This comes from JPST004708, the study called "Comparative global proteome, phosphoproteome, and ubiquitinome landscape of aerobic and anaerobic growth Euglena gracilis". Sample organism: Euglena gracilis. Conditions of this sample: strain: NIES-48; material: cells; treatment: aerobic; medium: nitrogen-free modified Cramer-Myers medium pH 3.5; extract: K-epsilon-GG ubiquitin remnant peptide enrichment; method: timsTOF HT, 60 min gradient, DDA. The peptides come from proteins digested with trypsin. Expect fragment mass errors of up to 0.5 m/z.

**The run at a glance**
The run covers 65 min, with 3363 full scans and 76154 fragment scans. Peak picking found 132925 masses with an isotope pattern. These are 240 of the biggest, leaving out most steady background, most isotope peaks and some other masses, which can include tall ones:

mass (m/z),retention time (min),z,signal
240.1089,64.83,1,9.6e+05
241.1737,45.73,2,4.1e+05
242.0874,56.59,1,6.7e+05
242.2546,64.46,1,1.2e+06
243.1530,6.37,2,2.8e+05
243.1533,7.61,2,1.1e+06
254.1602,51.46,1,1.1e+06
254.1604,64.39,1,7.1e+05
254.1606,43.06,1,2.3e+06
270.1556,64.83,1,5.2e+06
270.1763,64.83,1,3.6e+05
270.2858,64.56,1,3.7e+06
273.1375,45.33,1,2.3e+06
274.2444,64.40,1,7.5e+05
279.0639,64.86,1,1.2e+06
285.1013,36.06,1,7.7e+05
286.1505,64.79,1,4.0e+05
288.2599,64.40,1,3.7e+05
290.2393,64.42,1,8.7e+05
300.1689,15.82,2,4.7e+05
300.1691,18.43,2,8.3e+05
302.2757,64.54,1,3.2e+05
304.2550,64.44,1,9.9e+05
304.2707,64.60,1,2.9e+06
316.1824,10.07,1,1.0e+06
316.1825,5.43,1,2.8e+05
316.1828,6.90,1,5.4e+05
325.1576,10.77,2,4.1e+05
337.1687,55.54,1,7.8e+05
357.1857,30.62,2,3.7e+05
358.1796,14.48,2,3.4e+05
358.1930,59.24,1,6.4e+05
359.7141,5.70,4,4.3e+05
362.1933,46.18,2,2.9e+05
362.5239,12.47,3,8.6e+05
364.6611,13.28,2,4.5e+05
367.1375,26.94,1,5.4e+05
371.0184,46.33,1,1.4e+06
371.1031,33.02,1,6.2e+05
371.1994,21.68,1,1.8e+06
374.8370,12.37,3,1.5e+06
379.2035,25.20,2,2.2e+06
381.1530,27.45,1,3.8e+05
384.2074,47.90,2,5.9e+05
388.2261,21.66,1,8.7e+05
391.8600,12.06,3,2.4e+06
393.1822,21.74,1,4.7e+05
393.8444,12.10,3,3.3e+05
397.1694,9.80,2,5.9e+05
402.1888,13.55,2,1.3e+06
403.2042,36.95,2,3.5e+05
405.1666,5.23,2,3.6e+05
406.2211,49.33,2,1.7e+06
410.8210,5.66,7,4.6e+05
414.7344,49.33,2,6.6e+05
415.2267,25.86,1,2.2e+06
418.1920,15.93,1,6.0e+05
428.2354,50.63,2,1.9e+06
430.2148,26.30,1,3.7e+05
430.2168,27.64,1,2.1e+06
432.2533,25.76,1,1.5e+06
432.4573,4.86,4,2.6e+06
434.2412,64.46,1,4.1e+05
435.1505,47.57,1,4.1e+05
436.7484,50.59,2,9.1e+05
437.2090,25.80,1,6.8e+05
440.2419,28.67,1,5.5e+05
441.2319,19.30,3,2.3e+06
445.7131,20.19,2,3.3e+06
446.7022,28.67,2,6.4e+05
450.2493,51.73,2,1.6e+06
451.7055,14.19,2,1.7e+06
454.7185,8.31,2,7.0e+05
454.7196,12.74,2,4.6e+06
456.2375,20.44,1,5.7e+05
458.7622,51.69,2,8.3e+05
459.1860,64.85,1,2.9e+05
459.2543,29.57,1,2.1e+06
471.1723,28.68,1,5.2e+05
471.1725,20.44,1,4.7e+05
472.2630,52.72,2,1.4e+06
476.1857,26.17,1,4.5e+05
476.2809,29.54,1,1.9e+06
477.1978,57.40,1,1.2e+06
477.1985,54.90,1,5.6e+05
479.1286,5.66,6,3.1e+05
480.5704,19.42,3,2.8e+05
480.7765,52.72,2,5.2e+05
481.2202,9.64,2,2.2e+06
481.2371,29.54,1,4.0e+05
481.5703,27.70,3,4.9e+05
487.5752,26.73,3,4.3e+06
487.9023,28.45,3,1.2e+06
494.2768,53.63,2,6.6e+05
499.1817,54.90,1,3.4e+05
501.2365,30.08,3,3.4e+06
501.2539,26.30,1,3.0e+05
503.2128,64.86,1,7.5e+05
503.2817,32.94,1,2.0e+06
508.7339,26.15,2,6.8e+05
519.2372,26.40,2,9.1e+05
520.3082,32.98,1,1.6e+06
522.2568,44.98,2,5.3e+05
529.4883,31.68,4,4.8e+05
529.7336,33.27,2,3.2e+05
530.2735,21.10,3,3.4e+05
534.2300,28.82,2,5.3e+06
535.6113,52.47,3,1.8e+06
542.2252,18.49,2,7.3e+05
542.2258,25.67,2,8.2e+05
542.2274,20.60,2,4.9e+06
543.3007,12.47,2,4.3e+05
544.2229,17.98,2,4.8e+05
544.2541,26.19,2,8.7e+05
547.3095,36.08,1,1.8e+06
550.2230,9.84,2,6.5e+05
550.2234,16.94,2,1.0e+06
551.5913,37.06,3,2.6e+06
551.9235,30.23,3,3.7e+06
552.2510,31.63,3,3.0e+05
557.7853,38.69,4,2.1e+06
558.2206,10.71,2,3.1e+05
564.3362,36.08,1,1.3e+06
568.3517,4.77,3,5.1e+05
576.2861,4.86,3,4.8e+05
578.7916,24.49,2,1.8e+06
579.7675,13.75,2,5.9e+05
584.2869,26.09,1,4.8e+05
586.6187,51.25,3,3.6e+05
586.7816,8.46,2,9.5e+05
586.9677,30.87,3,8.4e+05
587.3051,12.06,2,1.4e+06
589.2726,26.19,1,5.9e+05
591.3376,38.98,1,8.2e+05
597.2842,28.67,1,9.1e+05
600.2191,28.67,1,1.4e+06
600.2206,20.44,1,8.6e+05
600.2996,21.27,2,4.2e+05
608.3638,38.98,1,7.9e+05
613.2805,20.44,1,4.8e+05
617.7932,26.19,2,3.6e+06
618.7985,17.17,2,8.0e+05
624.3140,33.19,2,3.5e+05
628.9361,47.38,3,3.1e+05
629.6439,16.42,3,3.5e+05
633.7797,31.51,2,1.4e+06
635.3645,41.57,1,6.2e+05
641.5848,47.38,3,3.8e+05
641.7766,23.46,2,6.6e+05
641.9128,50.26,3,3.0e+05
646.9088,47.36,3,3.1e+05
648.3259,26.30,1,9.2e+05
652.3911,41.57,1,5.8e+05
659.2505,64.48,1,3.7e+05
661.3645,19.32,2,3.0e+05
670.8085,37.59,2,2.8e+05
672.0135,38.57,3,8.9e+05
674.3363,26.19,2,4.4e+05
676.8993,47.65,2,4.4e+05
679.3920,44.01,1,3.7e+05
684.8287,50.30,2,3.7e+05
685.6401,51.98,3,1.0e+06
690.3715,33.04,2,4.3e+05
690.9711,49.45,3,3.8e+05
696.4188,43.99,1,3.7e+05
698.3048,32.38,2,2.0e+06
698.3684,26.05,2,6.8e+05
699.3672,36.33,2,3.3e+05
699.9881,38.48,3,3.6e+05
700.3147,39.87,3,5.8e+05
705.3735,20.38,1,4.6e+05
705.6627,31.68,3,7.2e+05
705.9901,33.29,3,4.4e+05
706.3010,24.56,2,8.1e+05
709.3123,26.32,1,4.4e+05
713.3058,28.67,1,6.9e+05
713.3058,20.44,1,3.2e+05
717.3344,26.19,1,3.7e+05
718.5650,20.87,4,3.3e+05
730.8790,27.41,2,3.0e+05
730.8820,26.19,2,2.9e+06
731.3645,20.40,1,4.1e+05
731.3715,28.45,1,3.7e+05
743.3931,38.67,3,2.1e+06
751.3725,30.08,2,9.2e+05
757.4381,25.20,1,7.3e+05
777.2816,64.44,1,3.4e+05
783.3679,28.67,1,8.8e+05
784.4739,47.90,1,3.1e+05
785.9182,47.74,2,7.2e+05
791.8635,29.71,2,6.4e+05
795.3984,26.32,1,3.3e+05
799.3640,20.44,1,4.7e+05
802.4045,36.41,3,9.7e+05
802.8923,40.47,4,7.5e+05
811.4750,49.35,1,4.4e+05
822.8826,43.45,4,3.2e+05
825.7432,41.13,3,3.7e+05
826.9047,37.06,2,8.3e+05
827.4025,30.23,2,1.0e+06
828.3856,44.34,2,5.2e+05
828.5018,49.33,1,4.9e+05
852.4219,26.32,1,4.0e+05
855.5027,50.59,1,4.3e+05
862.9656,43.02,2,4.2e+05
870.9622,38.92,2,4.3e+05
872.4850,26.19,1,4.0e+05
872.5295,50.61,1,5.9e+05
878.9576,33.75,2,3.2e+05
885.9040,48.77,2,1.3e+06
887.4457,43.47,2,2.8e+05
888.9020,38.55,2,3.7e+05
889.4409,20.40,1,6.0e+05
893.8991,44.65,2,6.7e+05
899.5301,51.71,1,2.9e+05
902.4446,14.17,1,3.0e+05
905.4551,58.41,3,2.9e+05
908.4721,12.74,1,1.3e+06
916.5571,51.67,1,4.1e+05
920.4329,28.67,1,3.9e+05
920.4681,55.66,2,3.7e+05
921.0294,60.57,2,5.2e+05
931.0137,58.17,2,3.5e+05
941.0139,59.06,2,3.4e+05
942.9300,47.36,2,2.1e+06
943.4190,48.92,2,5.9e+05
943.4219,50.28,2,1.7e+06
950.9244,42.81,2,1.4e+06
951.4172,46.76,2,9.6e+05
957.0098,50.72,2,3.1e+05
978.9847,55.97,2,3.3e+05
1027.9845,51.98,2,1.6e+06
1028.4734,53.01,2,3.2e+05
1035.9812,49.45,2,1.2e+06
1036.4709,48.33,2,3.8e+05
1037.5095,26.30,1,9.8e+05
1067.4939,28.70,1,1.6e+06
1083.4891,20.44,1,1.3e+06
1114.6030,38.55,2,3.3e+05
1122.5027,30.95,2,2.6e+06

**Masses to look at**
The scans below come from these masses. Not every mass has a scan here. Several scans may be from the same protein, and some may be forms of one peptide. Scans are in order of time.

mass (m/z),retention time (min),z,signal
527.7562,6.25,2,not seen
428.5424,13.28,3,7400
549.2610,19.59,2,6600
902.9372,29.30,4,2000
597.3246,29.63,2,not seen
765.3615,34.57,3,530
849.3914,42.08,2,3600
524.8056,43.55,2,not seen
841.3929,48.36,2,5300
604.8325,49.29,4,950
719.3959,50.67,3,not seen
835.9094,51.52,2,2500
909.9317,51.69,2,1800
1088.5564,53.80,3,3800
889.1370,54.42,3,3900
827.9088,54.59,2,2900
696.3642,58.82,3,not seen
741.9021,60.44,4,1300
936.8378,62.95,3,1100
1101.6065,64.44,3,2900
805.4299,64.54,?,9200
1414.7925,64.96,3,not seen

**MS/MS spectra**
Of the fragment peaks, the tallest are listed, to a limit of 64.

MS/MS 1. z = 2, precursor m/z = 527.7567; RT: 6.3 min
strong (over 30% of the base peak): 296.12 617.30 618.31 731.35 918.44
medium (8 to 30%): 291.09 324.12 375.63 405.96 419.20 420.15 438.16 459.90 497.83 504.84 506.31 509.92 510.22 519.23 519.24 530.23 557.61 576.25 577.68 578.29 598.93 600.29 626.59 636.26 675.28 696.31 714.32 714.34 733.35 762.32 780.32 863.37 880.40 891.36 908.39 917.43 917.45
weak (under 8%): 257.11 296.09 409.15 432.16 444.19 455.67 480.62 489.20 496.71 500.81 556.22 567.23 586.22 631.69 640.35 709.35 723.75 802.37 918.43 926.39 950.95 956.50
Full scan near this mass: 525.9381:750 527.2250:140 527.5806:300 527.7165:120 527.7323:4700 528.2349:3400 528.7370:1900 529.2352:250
Annotation:
419.20,y4
617.30,y6 +PT
731.35,y7 +N
917.43,y8 +W
324.12,b2 +HW
438.16,b3 +N
636.26,b5 +PT
780.32,b7 +GS
908.39,b8 +Q
257.11,y2-H2O
600.29,y6-NH3
714.32,y7-NH3
675.28,b6-H2O
762.32,b7-H2O
891.36,b8-NH3
296.12,a2
880.40,a8
618.31,y6 13C
Proposed sequence: HWNPTGSQK
Posterior probability: 0.99
From: 60S large subunit ribosomal protein eL13 (A0A7L5NWR3, Euglena gracilis)

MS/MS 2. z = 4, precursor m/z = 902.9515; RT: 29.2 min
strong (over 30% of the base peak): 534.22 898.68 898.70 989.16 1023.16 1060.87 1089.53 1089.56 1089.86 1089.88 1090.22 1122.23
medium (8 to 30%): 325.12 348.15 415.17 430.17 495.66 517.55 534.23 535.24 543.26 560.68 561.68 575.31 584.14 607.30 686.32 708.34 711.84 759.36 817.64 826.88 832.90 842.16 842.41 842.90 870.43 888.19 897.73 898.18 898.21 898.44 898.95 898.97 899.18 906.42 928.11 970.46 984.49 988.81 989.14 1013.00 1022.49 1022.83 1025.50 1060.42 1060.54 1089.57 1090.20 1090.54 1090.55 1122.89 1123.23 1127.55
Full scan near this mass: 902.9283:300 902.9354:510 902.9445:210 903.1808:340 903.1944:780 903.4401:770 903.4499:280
Annotation: -
Proposed sequence: unknown

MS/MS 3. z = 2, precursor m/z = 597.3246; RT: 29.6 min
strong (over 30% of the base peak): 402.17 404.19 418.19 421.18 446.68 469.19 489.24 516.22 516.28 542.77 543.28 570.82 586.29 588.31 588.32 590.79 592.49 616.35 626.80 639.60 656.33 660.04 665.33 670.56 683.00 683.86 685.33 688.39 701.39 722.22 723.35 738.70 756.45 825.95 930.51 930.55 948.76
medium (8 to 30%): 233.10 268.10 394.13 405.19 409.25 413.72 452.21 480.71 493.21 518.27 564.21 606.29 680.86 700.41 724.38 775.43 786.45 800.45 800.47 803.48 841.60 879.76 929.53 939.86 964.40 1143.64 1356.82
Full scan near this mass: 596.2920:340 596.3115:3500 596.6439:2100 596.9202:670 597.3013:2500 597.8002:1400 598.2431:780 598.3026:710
Annotation:
489.24,y4
701.39,y6 +LV
800.45,y7 +V
929.53,y8 +E
394.13,b3 +TYE
493.21,b4 +V
606.29,b5 +L
Proposed sequence: TYEVLVDQVK
Posterior probability: 0.95
From: Calreticulin (Q9ZNY3, Euglena gracilis)

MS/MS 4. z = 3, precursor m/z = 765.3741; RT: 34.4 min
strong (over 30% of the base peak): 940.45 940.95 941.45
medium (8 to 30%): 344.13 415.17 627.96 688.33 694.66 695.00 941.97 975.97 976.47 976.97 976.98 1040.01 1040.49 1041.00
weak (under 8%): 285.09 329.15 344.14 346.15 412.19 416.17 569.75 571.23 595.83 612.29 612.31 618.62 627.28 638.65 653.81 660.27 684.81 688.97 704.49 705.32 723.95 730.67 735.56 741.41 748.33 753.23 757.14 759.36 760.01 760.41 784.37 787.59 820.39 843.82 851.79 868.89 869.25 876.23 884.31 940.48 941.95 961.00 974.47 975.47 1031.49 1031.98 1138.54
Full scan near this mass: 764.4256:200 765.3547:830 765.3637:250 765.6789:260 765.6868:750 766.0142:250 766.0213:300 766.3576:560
Annotation:
688.33,y6
974.47,y9 +SQA
784.37,y14^2
940.45,y18^2
976.47,y19^2 +A
1040.01,y20^2 +Q
344.13,b3 +SQQ
415.17,b4 +A
416.17,b4 13C
975.47,y9 13C
Proposed sequence: SQQAPGSAVSLMYSQAGVHYGR
Posterior probability: 0.90
From: Photoactivated adenylate cyclase subunit beta (pacB, Q8S9F1, Euglena gracilis)

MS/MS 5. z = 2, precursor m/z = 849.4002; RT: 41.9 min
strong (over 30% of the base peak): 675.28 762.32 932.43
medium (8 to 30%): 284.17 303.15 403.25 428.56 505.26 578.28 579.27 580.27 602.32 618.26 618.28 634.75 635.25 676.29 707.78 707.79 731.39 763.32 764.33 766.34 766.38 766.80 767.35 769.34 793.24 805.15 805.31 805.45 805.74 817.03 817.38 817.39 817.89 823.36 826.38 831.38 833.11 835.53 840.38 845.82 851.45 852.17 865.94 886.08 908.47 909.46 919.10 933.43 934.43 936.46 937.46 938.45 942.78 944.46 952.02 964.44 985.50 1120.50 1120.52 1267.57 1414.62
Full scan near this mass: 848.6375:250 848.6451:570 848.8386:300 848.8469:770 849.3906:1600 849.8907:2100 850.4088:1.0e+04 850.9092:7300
Annotation:
303.15,y3 +GAR
618.26,y6 +GEE
675.28,y7 +G
762.32,y8 +S
932.43,y10 +GI
1120.50,y12 +GM
1267.57,y13 +M(ox)
1414.62,y14 +F
707.79,y14^2
284.17,b3 +GIL
578.28,b5 +FM(ox)
635.25,b6 +G
766.38,b7 +M
823.36,b8 +G
936.46,b9 +I
805.45,b8-H2O
403.25,a4
908.47,a9
840.38,prec-H2O^2
579.27,b5 13C
676.29,y7 13C
763.32,y8 13C
933.43,y10 13C
937.46,b9 13C
Proposed sequence: GILFM(ox)GMGISGGEEGAR
Posterior probability: 0.98
From: 6-phosphogluconate dehydrogenase, decarboxylating (gnd, B2NIV9, Euglena gracilis)

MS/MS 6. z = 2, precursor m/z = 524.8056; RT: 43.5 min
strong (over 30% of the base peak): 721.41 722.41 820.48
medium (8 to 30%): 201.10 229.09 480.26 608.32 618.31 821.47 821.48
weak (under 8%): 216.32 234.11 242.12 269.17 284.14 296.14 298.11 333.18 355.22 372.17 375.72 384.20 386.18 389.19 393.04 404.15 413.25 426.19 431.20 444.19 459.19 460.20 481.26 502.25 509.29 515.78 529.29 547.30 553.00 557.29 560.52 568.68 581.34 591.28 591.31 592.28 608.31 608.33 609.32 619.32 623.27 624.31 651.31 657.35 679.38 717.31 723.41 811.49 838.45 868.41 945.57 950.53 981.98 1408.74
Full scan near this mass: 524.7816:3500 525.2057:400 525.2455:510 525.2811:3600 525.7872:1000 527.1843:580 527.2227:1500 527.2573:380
Annotation:
333.18,y3 +SVK
480.26,y4 +F
608.32,y5 +Q
721.41,y6 +L
820.48,y7 +V
229.09,b2 +DL
591.31,y5-NH3
201.10,a2
413.25,a4
515.78,prec-H2O^2
481.26,y4 13C
722.41,y6 13C
821.47,y7 13C
Proposed sequence: DLVLQFSVK
Posterior probability: 0.98
From: Calreticulin (Q9ZNY3, Euglena gracilis)

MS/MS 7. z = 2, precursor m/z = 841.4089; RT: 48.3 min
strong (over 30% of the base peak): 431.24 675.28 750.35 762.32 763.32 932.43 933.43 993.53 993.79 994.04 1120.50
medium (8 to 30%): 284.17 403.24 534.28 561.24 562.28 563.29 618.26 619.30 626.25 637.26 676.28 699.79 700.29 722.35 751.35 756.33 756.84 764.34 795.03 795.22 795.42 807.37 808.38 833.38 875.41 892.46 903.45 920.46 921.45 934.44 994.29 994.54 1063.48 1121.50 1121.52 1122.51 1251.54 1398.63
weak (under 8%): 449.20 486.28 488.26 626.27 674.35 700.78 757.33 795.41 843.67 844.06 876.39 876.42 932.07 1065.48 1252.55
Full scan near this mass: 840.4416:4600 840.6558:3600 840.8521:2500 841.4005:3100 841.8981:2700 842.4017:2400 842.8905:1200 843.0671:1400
Against scan 5, this peptide measures about 15.98 Da lighter. The peaks in common include scan 5's b3, y6, y7, y8, y10 and y12. Shifted by that mass: that scan's b5 to 562.28, b6 to 619.30, b7 to 750.35, b8 to 807.37, b9 to 920.46.
Annotation:
561.24,y5
618.26,y6 +G
675.28,y7 +G
762.32,y8 +S
875.41,y9 +I
932.43,y10 +G
1063.48,y11 +M
1120.50,y12 +G
1251.54,y13 +M
626.25,y13^2
1398.63,y14 +F
699.79,y14^2
756.33,y15^2 +L
284.17,b3 +GIL
431.24,b4 +F
562.28,b5 +M
619.30,b6 +G
750.35,b7 +M
807.37,b8 +G
920.46,b9 +I
403.24,a4
534.28,a5
722.35,a7
892.46,a9
563.29,b5 13C
676.28,y7 13C
751.35,b7 13C
763.32,y8 13C
876.39,y9 13C
921.45,b9 13C
933.43,y10 13C
1252.55,y13 13C
Proposed sequence: GILFMGMGISGGEEGAR
Posterior probability: 0.99
From: 6-phosphogluconate dehydrogenase, decarboxylating (gnd, B2NIV9, Euglena gracilis)

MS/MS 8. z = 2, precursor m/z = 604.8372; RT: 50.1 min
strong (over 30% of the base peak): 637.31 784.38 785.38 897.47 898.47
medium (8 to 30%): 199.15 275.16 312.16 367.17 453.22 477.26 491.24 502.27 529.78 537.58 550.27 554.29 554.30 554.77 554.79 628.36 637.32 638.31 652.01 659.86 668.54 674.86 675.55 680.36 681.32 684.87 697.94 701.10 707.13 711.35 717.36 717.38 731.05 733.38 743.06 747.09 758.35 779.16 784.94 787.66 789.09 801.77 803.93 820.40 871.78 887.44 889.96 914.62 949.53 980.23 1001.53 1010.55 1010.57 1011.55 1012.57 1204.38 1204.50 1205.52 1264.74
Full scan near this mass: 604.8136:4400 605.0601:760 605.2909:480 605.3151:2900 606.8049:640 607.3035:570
Annotation:
550.27,y4
637.31,y5 +S
784.38,y6 +F
897.47,y7 +L
1010.55,y8 +L
199.15,b2 +TP
312.16,b3 +L
554.29,b5-H2O or y9^2
898.47,y7 13C
Proposed sequence: TPLLFSFEVR
Posterior probability: 0.99
From: Photoactivated adenylate cyclase subunit beta (pacB, Q8S9F1, Euglena gracilis)

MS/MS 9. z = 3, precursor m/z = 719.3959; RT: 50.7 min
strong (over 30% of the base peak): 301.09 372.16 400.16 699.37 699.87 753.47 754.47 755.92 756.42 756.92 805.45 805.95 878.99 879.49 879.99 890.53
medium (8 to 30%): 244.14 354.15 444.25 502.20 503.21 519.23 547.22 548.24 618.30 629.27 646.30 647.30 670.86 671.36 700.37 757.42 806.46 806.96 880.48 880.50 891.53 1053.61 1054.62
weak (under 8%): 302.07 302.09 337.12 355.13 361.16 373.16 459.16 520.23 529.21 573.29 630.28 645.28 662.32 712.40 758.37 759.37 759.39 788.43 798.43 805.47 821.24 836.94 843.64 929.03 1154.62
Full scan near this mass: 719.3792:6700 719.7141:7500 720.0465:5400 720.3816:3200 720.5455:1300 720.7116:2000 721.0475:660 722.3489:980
Annotation:
244.14,y2 +PK
444.25,y4 +SL
753.47,y7 +PLV
890.53,y8 +H
1053.61,y9 +Y
670.86,y12^2 +SSI
699.37,y13^2 +G
756.42,y14^2 +I
805.95,y15^2 +V
879.49,y16^2 +F
929.03,y17^2 +V
301.09,b3 +ADN
400.16,b4 +V
547.22,b5 +F
646.30,b6 +V
759.39,b7 +I
529.21,b5-H2O
629.27,b6-NH3
372.16,a4
519.23,a5
788.43,a8
618.30,a6 or y11-H2O^2
548.24,b5 13C
630.28,b6-NH3 13C
891.53,y8 13C
1054.62,y9 13C
Proposed sequence: ADNVFVIGSSIYHPLVSLPK
Posterior probability: 0.99
From: 40S ribosomal protein S4 (A0A7L5NVH6, Euglena gracilis)

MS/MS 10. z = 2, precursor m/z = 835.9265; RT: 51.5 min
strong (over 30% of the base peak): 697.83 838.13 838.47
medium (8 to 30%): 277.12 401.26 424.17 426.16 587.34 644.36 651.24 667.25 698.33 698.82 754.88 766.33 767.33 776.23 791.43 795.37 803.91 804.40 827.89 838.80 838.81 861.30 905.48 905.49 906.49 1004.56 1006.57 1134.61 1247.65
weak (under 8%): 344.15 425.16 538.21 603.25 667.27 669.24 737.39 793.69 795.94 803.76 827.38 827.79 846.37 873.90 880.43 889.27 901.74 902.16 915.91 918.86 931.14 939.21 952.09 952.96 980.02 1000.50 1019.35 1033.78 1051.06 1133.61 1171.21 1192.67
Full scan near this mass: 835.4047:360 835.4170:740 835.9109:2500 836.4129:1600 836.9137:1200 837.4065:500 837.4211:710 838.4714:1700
Annotation:
401.26,y3 +LIR
587.34,y4 +W
644.36,y5 +G
791.43,y6 +F
905.49,y7 +N
1004.56,y8 +V
1133.61,y9 +E
1247.65,y10 +N
697.83,y11^2 +M(ox)
754.88,y12^2 +I
277.12,b2 +YI
424.17,b3 +M(ox)
538.21,b4 +N
667.25,b5 +E
766.33,b6 +V
880.43,b7 +N
827.89,prec-NH3^2
Proposed sequence: YIM(ox)NEVNFGWLIR
Posterior probability: 0.99
From: Cytochrome b6 (petB, P31480, Euglena gracilis)

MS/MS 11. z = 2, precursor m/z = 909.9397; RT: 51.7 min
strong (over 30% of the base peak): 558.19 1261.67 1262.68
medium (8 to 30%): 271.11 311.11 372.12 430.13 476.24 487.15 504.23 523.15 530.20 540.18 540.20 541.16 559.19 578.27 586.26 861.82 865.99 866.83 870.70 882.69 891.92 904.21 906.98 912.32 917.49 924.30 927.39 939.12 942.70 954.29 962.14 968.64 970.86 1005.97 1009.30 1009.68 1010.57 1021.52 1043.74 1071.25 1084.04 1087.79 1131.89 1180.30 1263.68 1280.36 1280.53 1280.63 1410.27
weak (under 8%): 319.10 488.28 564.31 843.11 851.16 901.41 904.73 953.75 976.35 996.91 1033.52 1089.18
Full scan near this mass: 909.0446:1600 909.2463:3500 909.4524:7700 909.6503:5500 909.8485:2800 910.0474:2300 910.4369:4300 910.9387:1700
Annotation:
1261.67,y11
430.13,b4
487.15,b5 +G
558.19,b6 +A
954.29,b10
540.18,b6-H2O
530.20,a6
559.19,b6 13C
Proposed sequence: ADDQGAPGELVDYILDK
Posterior probability: 0.55
From: 6-phosphogluconate dehydrogenase, decarboxylating (gnd, B2NIV9, Euglena gracilis), if the peptide is right

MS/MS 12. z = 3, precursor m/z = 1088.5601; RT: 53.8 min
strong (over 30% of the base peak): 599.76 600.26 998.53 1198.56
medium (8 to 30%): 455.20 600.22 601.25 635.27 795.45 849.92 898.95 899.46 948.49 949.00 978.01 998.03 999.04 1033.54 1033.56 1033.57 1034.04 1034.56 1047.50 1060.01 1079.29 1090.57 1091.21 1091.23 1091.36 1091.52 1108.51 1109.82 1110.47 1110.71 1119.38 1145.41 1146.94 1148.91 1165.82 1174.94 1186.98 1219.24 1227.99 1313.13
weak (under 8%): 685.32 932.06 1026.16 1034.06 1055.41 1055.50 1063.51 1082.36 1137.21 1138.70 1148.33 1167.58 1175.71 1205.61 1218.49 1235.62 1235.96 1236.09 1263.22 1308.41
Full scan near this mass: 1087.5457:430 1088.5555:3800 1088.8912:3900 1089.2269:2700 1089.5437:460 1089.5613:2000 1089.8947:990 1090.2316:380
Annotation:
1198.56,y10
599.76,y10^2
635.27,y11^2 +A
795.45,b8
849.92,b18^2
899.46,b19^2 +V
948.49,b20^2 +V
998.53,b21^2 +V
1033.57,b22^2 +A
1082.36,b23^2 +P
Proposed sequence: ALIQALNAGESTIGSGVDVVVAPPM(ox)LYGDYAR
Posterior probability: 0.60
From: Triosephosphate isomerase (TIM, Q6VEG5, Euglena gracilis), if the peptide is right

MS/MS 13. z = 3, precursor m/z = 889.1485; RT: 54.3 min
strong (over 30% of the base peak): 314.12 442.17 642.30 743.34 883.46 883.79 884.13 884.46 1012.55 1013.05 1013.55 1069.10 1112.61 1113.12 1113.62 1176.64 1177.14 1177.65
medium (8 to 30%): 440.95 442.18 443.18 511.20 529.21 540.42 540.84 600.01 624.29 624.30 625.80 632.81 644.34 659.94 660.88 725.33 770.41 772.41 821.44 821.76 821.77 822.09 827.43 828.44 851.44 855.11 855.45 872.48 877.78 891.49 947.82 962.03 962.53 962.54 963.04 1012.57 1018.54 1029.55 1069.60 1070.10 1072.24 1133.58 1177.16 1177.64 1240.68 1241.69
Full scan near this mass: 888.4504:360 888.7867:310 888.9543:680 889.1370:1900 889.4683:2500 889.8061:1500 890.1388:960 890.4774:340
Annotation:
644.34,y6
772.41,y7 +Q
1018.54,y9 +FV
770.41,y14^2
962.03,y18^2
1013.05,y19^2 +T
1069.10,y20^2 +I
1112.61,y21^2 +S
1176.64,y22^2 +Q
1240.68,y23^2 +Q
851.44,y24^3 +A
314.12,b3 +NAQ
442.17,b4 +Q
529.21,b5 +S
642.30,b6 +I
743.34,b7 +T
632.81,b12^2
947.82,b18^2
1113.62,y10-H2O
511.20,b5-H2O
725.33,b7-H2O
Proposed sequence: NAQQSITGTLLHVNGLFVQTLEGPK
Posterior probability: 0.99
From: Photoactivated adenylate cyclase subunit beta (pacB, Q8S9F1, Euglena gracilis)

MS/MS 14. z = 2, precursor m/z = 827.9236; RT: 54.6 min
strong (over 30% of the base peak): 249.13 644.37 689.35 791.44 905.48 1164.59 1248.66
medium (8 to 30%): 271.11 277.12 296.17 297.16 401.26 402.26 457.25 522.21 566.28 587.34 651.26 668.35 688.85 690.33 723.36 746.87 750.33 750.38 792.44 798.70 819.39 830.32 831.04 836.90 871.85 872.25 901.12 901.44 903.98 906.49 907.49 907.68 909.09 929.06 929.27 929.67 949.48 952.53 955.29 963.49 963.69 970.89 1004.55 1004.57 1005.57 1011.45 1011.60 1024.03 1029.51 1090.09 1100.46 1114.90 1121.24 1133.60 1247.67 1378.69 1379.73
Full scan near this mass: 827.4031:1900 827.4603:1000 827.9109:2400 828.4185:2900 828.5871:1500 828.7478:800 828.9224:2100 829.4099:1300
Compared with scan 10, the neutral mass is about 16.01 Da lighter. Shared peaks include that scan's y3, y4, y5, y6, y7, y8, y9 and y10. Shifted by that mass: scan 10's b4 to 522.21, b5 to 651.26, b6 to 750.38.
Annotation:
401.26,y3 +LIR
587.34,y4 +W
644.37,y5 +G
791.44,y6 +F
905.48,y7 +N
1004.55,y8 +V
1133.60,y9 +E
1247.67,y10 +N
1378.69,y11 +M
277.12,b2 +YI
522.21,b4 +MN
651.26,b5 +E
750.38,b6 +V
1011.45,b8 +NF
271.11,y2-NH3
249.13,a2
792.44,y6 13C
906.49,y7 13C
Proposed sequence: YIMNEVNFGWLIR
Posterior probability: 0.99
From: Cytochrome b6 (petB, P31480, Euglena gracilis)

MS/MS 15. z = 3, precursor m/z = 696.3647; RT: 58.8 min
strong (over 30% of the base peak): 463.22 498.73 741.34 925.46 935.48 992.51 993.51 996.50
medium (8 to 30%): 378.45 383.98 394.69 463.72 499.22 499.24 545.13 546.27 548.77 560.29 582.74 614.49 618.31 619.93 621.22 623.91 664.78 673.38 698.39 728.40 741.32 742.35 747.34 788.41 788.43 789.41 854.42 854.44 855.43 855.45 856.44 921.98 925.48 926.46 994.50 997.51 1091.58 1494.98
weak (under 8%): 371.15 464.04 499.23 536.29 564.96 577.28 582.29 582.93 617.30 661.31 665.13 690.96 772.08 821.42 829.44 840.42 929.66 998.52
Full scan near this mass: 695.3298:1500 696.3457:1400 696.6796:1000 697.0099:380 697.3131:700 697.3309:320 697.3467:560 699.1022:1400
Annotation:
560.29,y4
673.38,y5 +L
788.41,y6 +D
394.69,y6^2
935.48,y7 +F
992.51,y8 +G
1091.58,y9 +V
546.27,y9^2
582.29,y10^2 +A
617.30,y11^2 +A
741.34,b6
371.15,b6^2
854.42,b7 +I
925.46,b8 +A
463.22,b8^2
996.50,b9 +A
498.73,b9^2
548.77,b10^2 +V
577.28,b11^2 +G
742.35,b6 13C
993.51,y8 13C
997.51,b9 13C
Proposed sequence: VHIFDEIAAVGFDLWQVK
Posterior probability: 0.99
From: Calreticulin (Q9ZNY3, Euglena gracilis)

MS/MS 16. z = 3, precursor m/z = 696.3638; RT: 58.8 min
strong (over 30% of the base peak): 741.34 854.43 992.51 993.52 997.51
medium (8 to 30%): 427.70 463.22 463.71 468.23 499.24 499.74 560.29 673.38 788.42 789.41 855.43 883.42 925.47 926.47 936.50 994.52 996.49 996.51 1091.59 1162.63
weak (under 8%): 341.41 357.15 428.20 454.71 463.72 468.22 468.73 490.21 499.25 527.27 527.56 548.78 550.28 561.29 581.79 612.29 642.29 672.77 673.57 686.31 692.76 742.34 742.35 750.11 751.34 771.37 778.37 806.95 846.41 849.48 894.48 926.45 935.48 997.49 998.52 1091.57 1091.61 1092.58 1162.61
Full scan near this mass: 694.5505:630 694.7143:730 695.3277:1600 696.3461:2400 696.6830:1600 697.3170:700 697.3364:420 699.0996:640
Same precursor as scan 15 and at about the same time. Shared peaks include that scan's b9, y4, y5, y6, y7, y8, y9 and y10^2.
Annotation:
560.29,y4
673.38,y5 +L
788.42,y6 +D
935.48,y7 +F
468.23,y7^2
992.51,y8 +G
1091.59,y9 +V
1162.63,y10 +A
581.79,y10^2
612.29,b5
741.34,b6 +E
854.43,b7 +I
427.70,b7^2
925.47,b8 +A
463.22,b8^2
996.51,b9 +A
499.24,b9^2
771.37,y6-NH3
742.34,b6 13C
789.41,y6 13C
855.43,b7 13C
926.45,b8 13C
993.52,y8 13C
997.49,b9 13C
Proposed sequence: VHIFDEIAAVGFDLWQVK
Posterior probability: 0.99
From: Calreticulin (Q9ZNY3, Euglena gracilis)

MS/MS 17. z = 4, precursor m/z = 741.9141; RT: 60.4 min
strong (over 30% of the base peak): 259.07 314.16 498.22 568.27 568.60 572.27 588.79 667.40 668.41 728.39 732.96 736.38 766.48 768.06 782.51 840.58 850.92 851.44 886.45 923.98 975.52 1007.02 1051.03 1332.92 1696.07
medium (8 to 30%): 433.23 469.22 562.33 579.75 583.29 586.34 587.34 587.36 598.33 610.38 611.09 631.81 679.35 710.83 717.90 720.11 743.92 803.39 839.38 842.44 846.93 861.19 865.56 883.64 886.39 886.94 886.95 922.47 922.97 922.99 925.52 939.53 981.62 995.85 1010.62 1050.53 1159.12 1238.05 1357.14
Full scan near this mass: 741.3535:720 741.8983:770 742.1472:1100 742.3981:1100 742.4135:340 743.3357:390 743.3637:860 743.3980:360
Annotation:
1332.92,y11
850.92,y15^2
886.45,y16^2 +A
922.47,y17^2 +A
1007.02,y19^2 +GI
1051.03,y20^2 +S
667.40,b6
766.48,b7 +V
865.56,b8 +V
433.23,b8^2
679.35,y5-NH3
981.62,a10
668.41,b6 13C
Proposed sequence: RVVQLAVVSGIAAPAISAALAYFDSYRR
Posterior probability: 0.90
From: 6-phosphogluconate dehydrogenase, decarboxylating (gnd, B2NIV9, Euglena gracilis)

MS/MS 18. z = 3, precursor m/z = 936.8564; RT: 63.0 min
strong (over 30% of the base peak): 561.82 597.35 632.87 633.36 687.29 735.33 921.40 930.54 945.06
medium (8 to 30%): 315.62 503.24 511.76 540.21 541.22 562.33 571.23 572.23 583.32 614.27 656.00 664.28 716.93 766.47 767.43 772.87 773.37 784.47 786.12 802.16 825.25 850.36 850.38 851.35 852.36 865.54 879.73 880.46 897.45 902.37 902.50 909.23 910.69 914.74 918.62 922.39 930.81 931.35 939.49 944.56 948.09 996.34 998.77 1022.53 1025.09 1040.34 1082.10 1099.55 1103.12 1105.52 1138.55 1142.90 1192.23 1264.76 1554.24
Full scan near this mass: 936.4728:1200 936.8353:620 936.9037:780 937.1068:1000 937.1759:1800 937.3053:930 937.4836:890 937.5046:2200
Relative to scan 17, this peptide measures about 156.08 Da lighter. Recurring here: that scan's b7 and b8. Moved by the same mass, divided by the ion's charge: scan 17's y15^2 to 772.87 (y14^2 here).
Annotation:
540.21,y4
687.29,y5 +F
850.36,y6 +Y
921.40,y7 +A
1105.52,y9 +AL
772.87,y14^2
1022.53,y20^2
766.47,b7
865.54,b8 +V
561.82,b11^2 +SGI
597.35,b12^2 +A
1264.76,b13 +A
632.87,b13^2
716.93,b15^2 +PA
852.36,b18^2 +ISA
945.06,b20^2 +AL
930.81,prec-H2O^3
767.43,b7 13C
922.39,y7 13C
Proposed sequence: RVVQLAVVSGIAAPAISAALAYFDSYR
Posterior probability: 0.99
From: 6-phosphogluconate dehydrogenase, decarboxylating (gnd, B2NIV9, Euglena gracilis)

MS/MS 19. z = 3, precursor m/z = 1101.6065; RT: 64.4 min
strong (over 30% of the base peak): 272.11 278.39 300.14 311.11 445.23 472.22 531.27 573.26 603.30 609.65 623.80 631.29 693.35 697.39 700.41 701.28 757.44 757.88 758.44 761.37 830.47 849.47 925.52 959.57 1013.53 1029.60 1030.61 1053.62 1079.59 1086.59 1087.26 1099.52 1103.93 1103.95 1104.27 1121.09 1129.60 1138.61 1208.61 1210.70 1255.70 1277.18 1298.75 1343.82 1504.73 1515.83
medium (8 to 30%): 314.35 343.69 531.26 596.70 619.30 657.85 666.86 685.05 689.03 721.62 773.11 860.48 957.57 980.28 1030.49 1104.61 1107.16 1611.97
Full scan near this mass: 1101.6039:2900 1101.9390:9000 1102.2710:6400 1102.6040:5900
Annotation:
531.27,y4
757.44,y6 +LI
957.57,y8 +SL
1129.60,y10 +TA
1343.82,y12 +TL
1079.59,y19^2
311.11,b2 +YF
757.88,b14^2
980.28,b17^2 or y17^2
Proposed sequence: YFTTYLSTAPVVAVLWFTLTASLLIEINR
Posterior probability: 0.90
From: Photosystem I reaction center subunit IX (psaJ, P30394, Euglena gracilis)

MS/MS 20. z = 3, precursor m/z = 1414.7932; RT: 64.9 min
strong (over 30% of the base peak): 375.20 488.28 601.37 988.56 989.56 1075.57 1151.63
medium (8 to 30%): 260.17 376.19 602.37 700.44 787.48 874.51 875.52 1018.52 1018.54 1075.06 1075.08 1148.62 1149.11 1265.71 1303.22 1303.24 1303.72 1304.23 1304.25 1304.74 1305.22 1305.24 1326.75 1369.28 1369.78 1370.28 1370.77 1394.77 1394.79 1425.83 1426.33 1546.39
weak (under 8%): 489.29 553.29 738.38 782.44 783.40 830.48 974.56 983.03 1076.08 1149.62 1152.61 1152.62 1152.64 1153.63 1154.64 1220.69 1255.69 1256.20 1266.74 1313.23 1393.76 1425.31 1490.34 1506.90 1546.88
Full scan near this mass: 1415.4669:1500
Annotation:
260.17,y2 +IK
375.20,y3 +D
488.28,y4 +L
601.37,y5 +I
700.44,y6 +V
787.48,y7 +S
874.51,y8 +S
988.56,y9 +N
1151.63,y10 +Y
1393.76,y12 +EI
553.29,b5
782.44,b8 +GTA
983.03,b18^2
1018.52,b19^2 +A
1075.57,b20^2 +I
1148.62,b21^2 +F
1255.69,b23^2 +LT
1425.31,b26^2 +IIL
1546.39,b28^2 +EI
1303.22,b24-H2O^2
376.19,y3 13C
489.29,y4 13C
602.37,y5 13C
989.56,y9 13C
1152.61,y10 13C
Proposed sequence: VLPGWGTAGIM(ox)LIFMTLFAIFLTIILEIYNSSVILDIK
Posterior probability: 0.55
Next best: VLPGWGTAGIMLIFM(ox)TLFAIFLTIILEIYNSSVILDIK (0.35)
Too few site-determining ions to place the modification firmly.
From: Photosystem II reaction center protein H (psbH, P31555, Euglena gracilis)

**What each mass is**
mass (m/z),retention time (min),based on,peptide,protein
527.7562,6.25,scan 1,HWNPTGSQK,60S large subunit ribosomal protein eL13 (A0A7L5NWR3)
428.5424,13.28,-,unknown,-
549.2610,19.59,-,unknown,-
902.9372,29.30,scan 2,unknown,-
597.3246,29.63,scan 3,TYEVLVDQVK,Calreticulin (Q9ZNY3)
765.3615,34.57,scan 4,SQQAPGSAVSLMYSQAGVHYGR,pacB
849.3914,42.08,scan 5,GILFM(ox)GMGISGGEEGAR,gnd
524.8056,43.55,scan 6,DLVLQFSVK,Calreticulin (Q9ZNY3)
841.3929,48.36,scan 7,GILFMGMGISGGEEGAR,gnd
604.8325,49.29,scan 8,TPLLFSFEVR,pacB
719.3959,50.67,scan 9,ADNVFVIGSSIYHPLVSLPK,40S ribosomal protein S4 (A0A7L5NVH6)
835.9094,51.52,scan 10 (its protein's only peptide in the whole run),YIM(ox)NEVNFGWLIR,petB (rests on one peptide)
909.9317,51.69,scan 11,ADDQGAPGELVDYILDK (uncertain),"gnd, if the peptide is right"
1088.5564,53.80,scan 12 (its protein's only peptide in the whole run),ALIQALNAGESTIGSGVDVVVAPPM(ox)LYGDYAR (uncertain),"TIM, if the peptide is right (rests on one peptide)"
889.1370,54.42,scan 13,NAQQSITGTLLHVNGLFVQTLEGPK,pacB
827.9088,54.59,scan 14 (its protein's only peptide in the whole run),YIMNEVNFGWLIR,petB (rests on one peptide)
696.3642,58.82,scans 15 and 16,VHIFDEIAAVGFDLWQVK,Calreticulin (Q9ZNY3)
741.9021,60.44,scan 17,RVVQLAVVSGIAAPAISAALAYFDSYRR,gnd
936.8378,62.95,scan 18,RVVQLAVVSGIAAPAISAALAYFDSYR,gnd
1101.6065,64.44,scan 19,YFTTYLSTAPVVAVLWFTLTASLLIEINR,psaJ
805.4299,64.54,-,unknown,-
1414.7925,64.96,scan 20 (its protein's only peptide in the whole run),VLPGWGTAGIM(ox)LIFMTLFAIFLTIILEIYNSSVILDIK (site uncertain),psbH (rests on one peptide)

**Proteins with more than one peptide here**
- Scans 3, 6, 15 and 16: 3 peptides of Calreticulin (Q9ZNY3, Euglena gracilis). These scans cover residues 88-96, 177-186 and 302-319 of its 401 residues.
- Scans 4, 8 and 13: 3 peptides of Photoactivated adenylate cyclase subunit beta (pacB, Q8S9F1, Euglena gracilis). These scans cover residues 285-306, 341-350 and 500-524 of its 859 residues.
- Scans 5, 7, 17 and 18: 3 peptides of 6-phosphogluconate dehydrogenase, decarboxylating (gnd, B2NIV9, Euglena gracilis). These scans cover residues 121-137 and 410-437 of its 488 residues. Scan 11 may belong here too.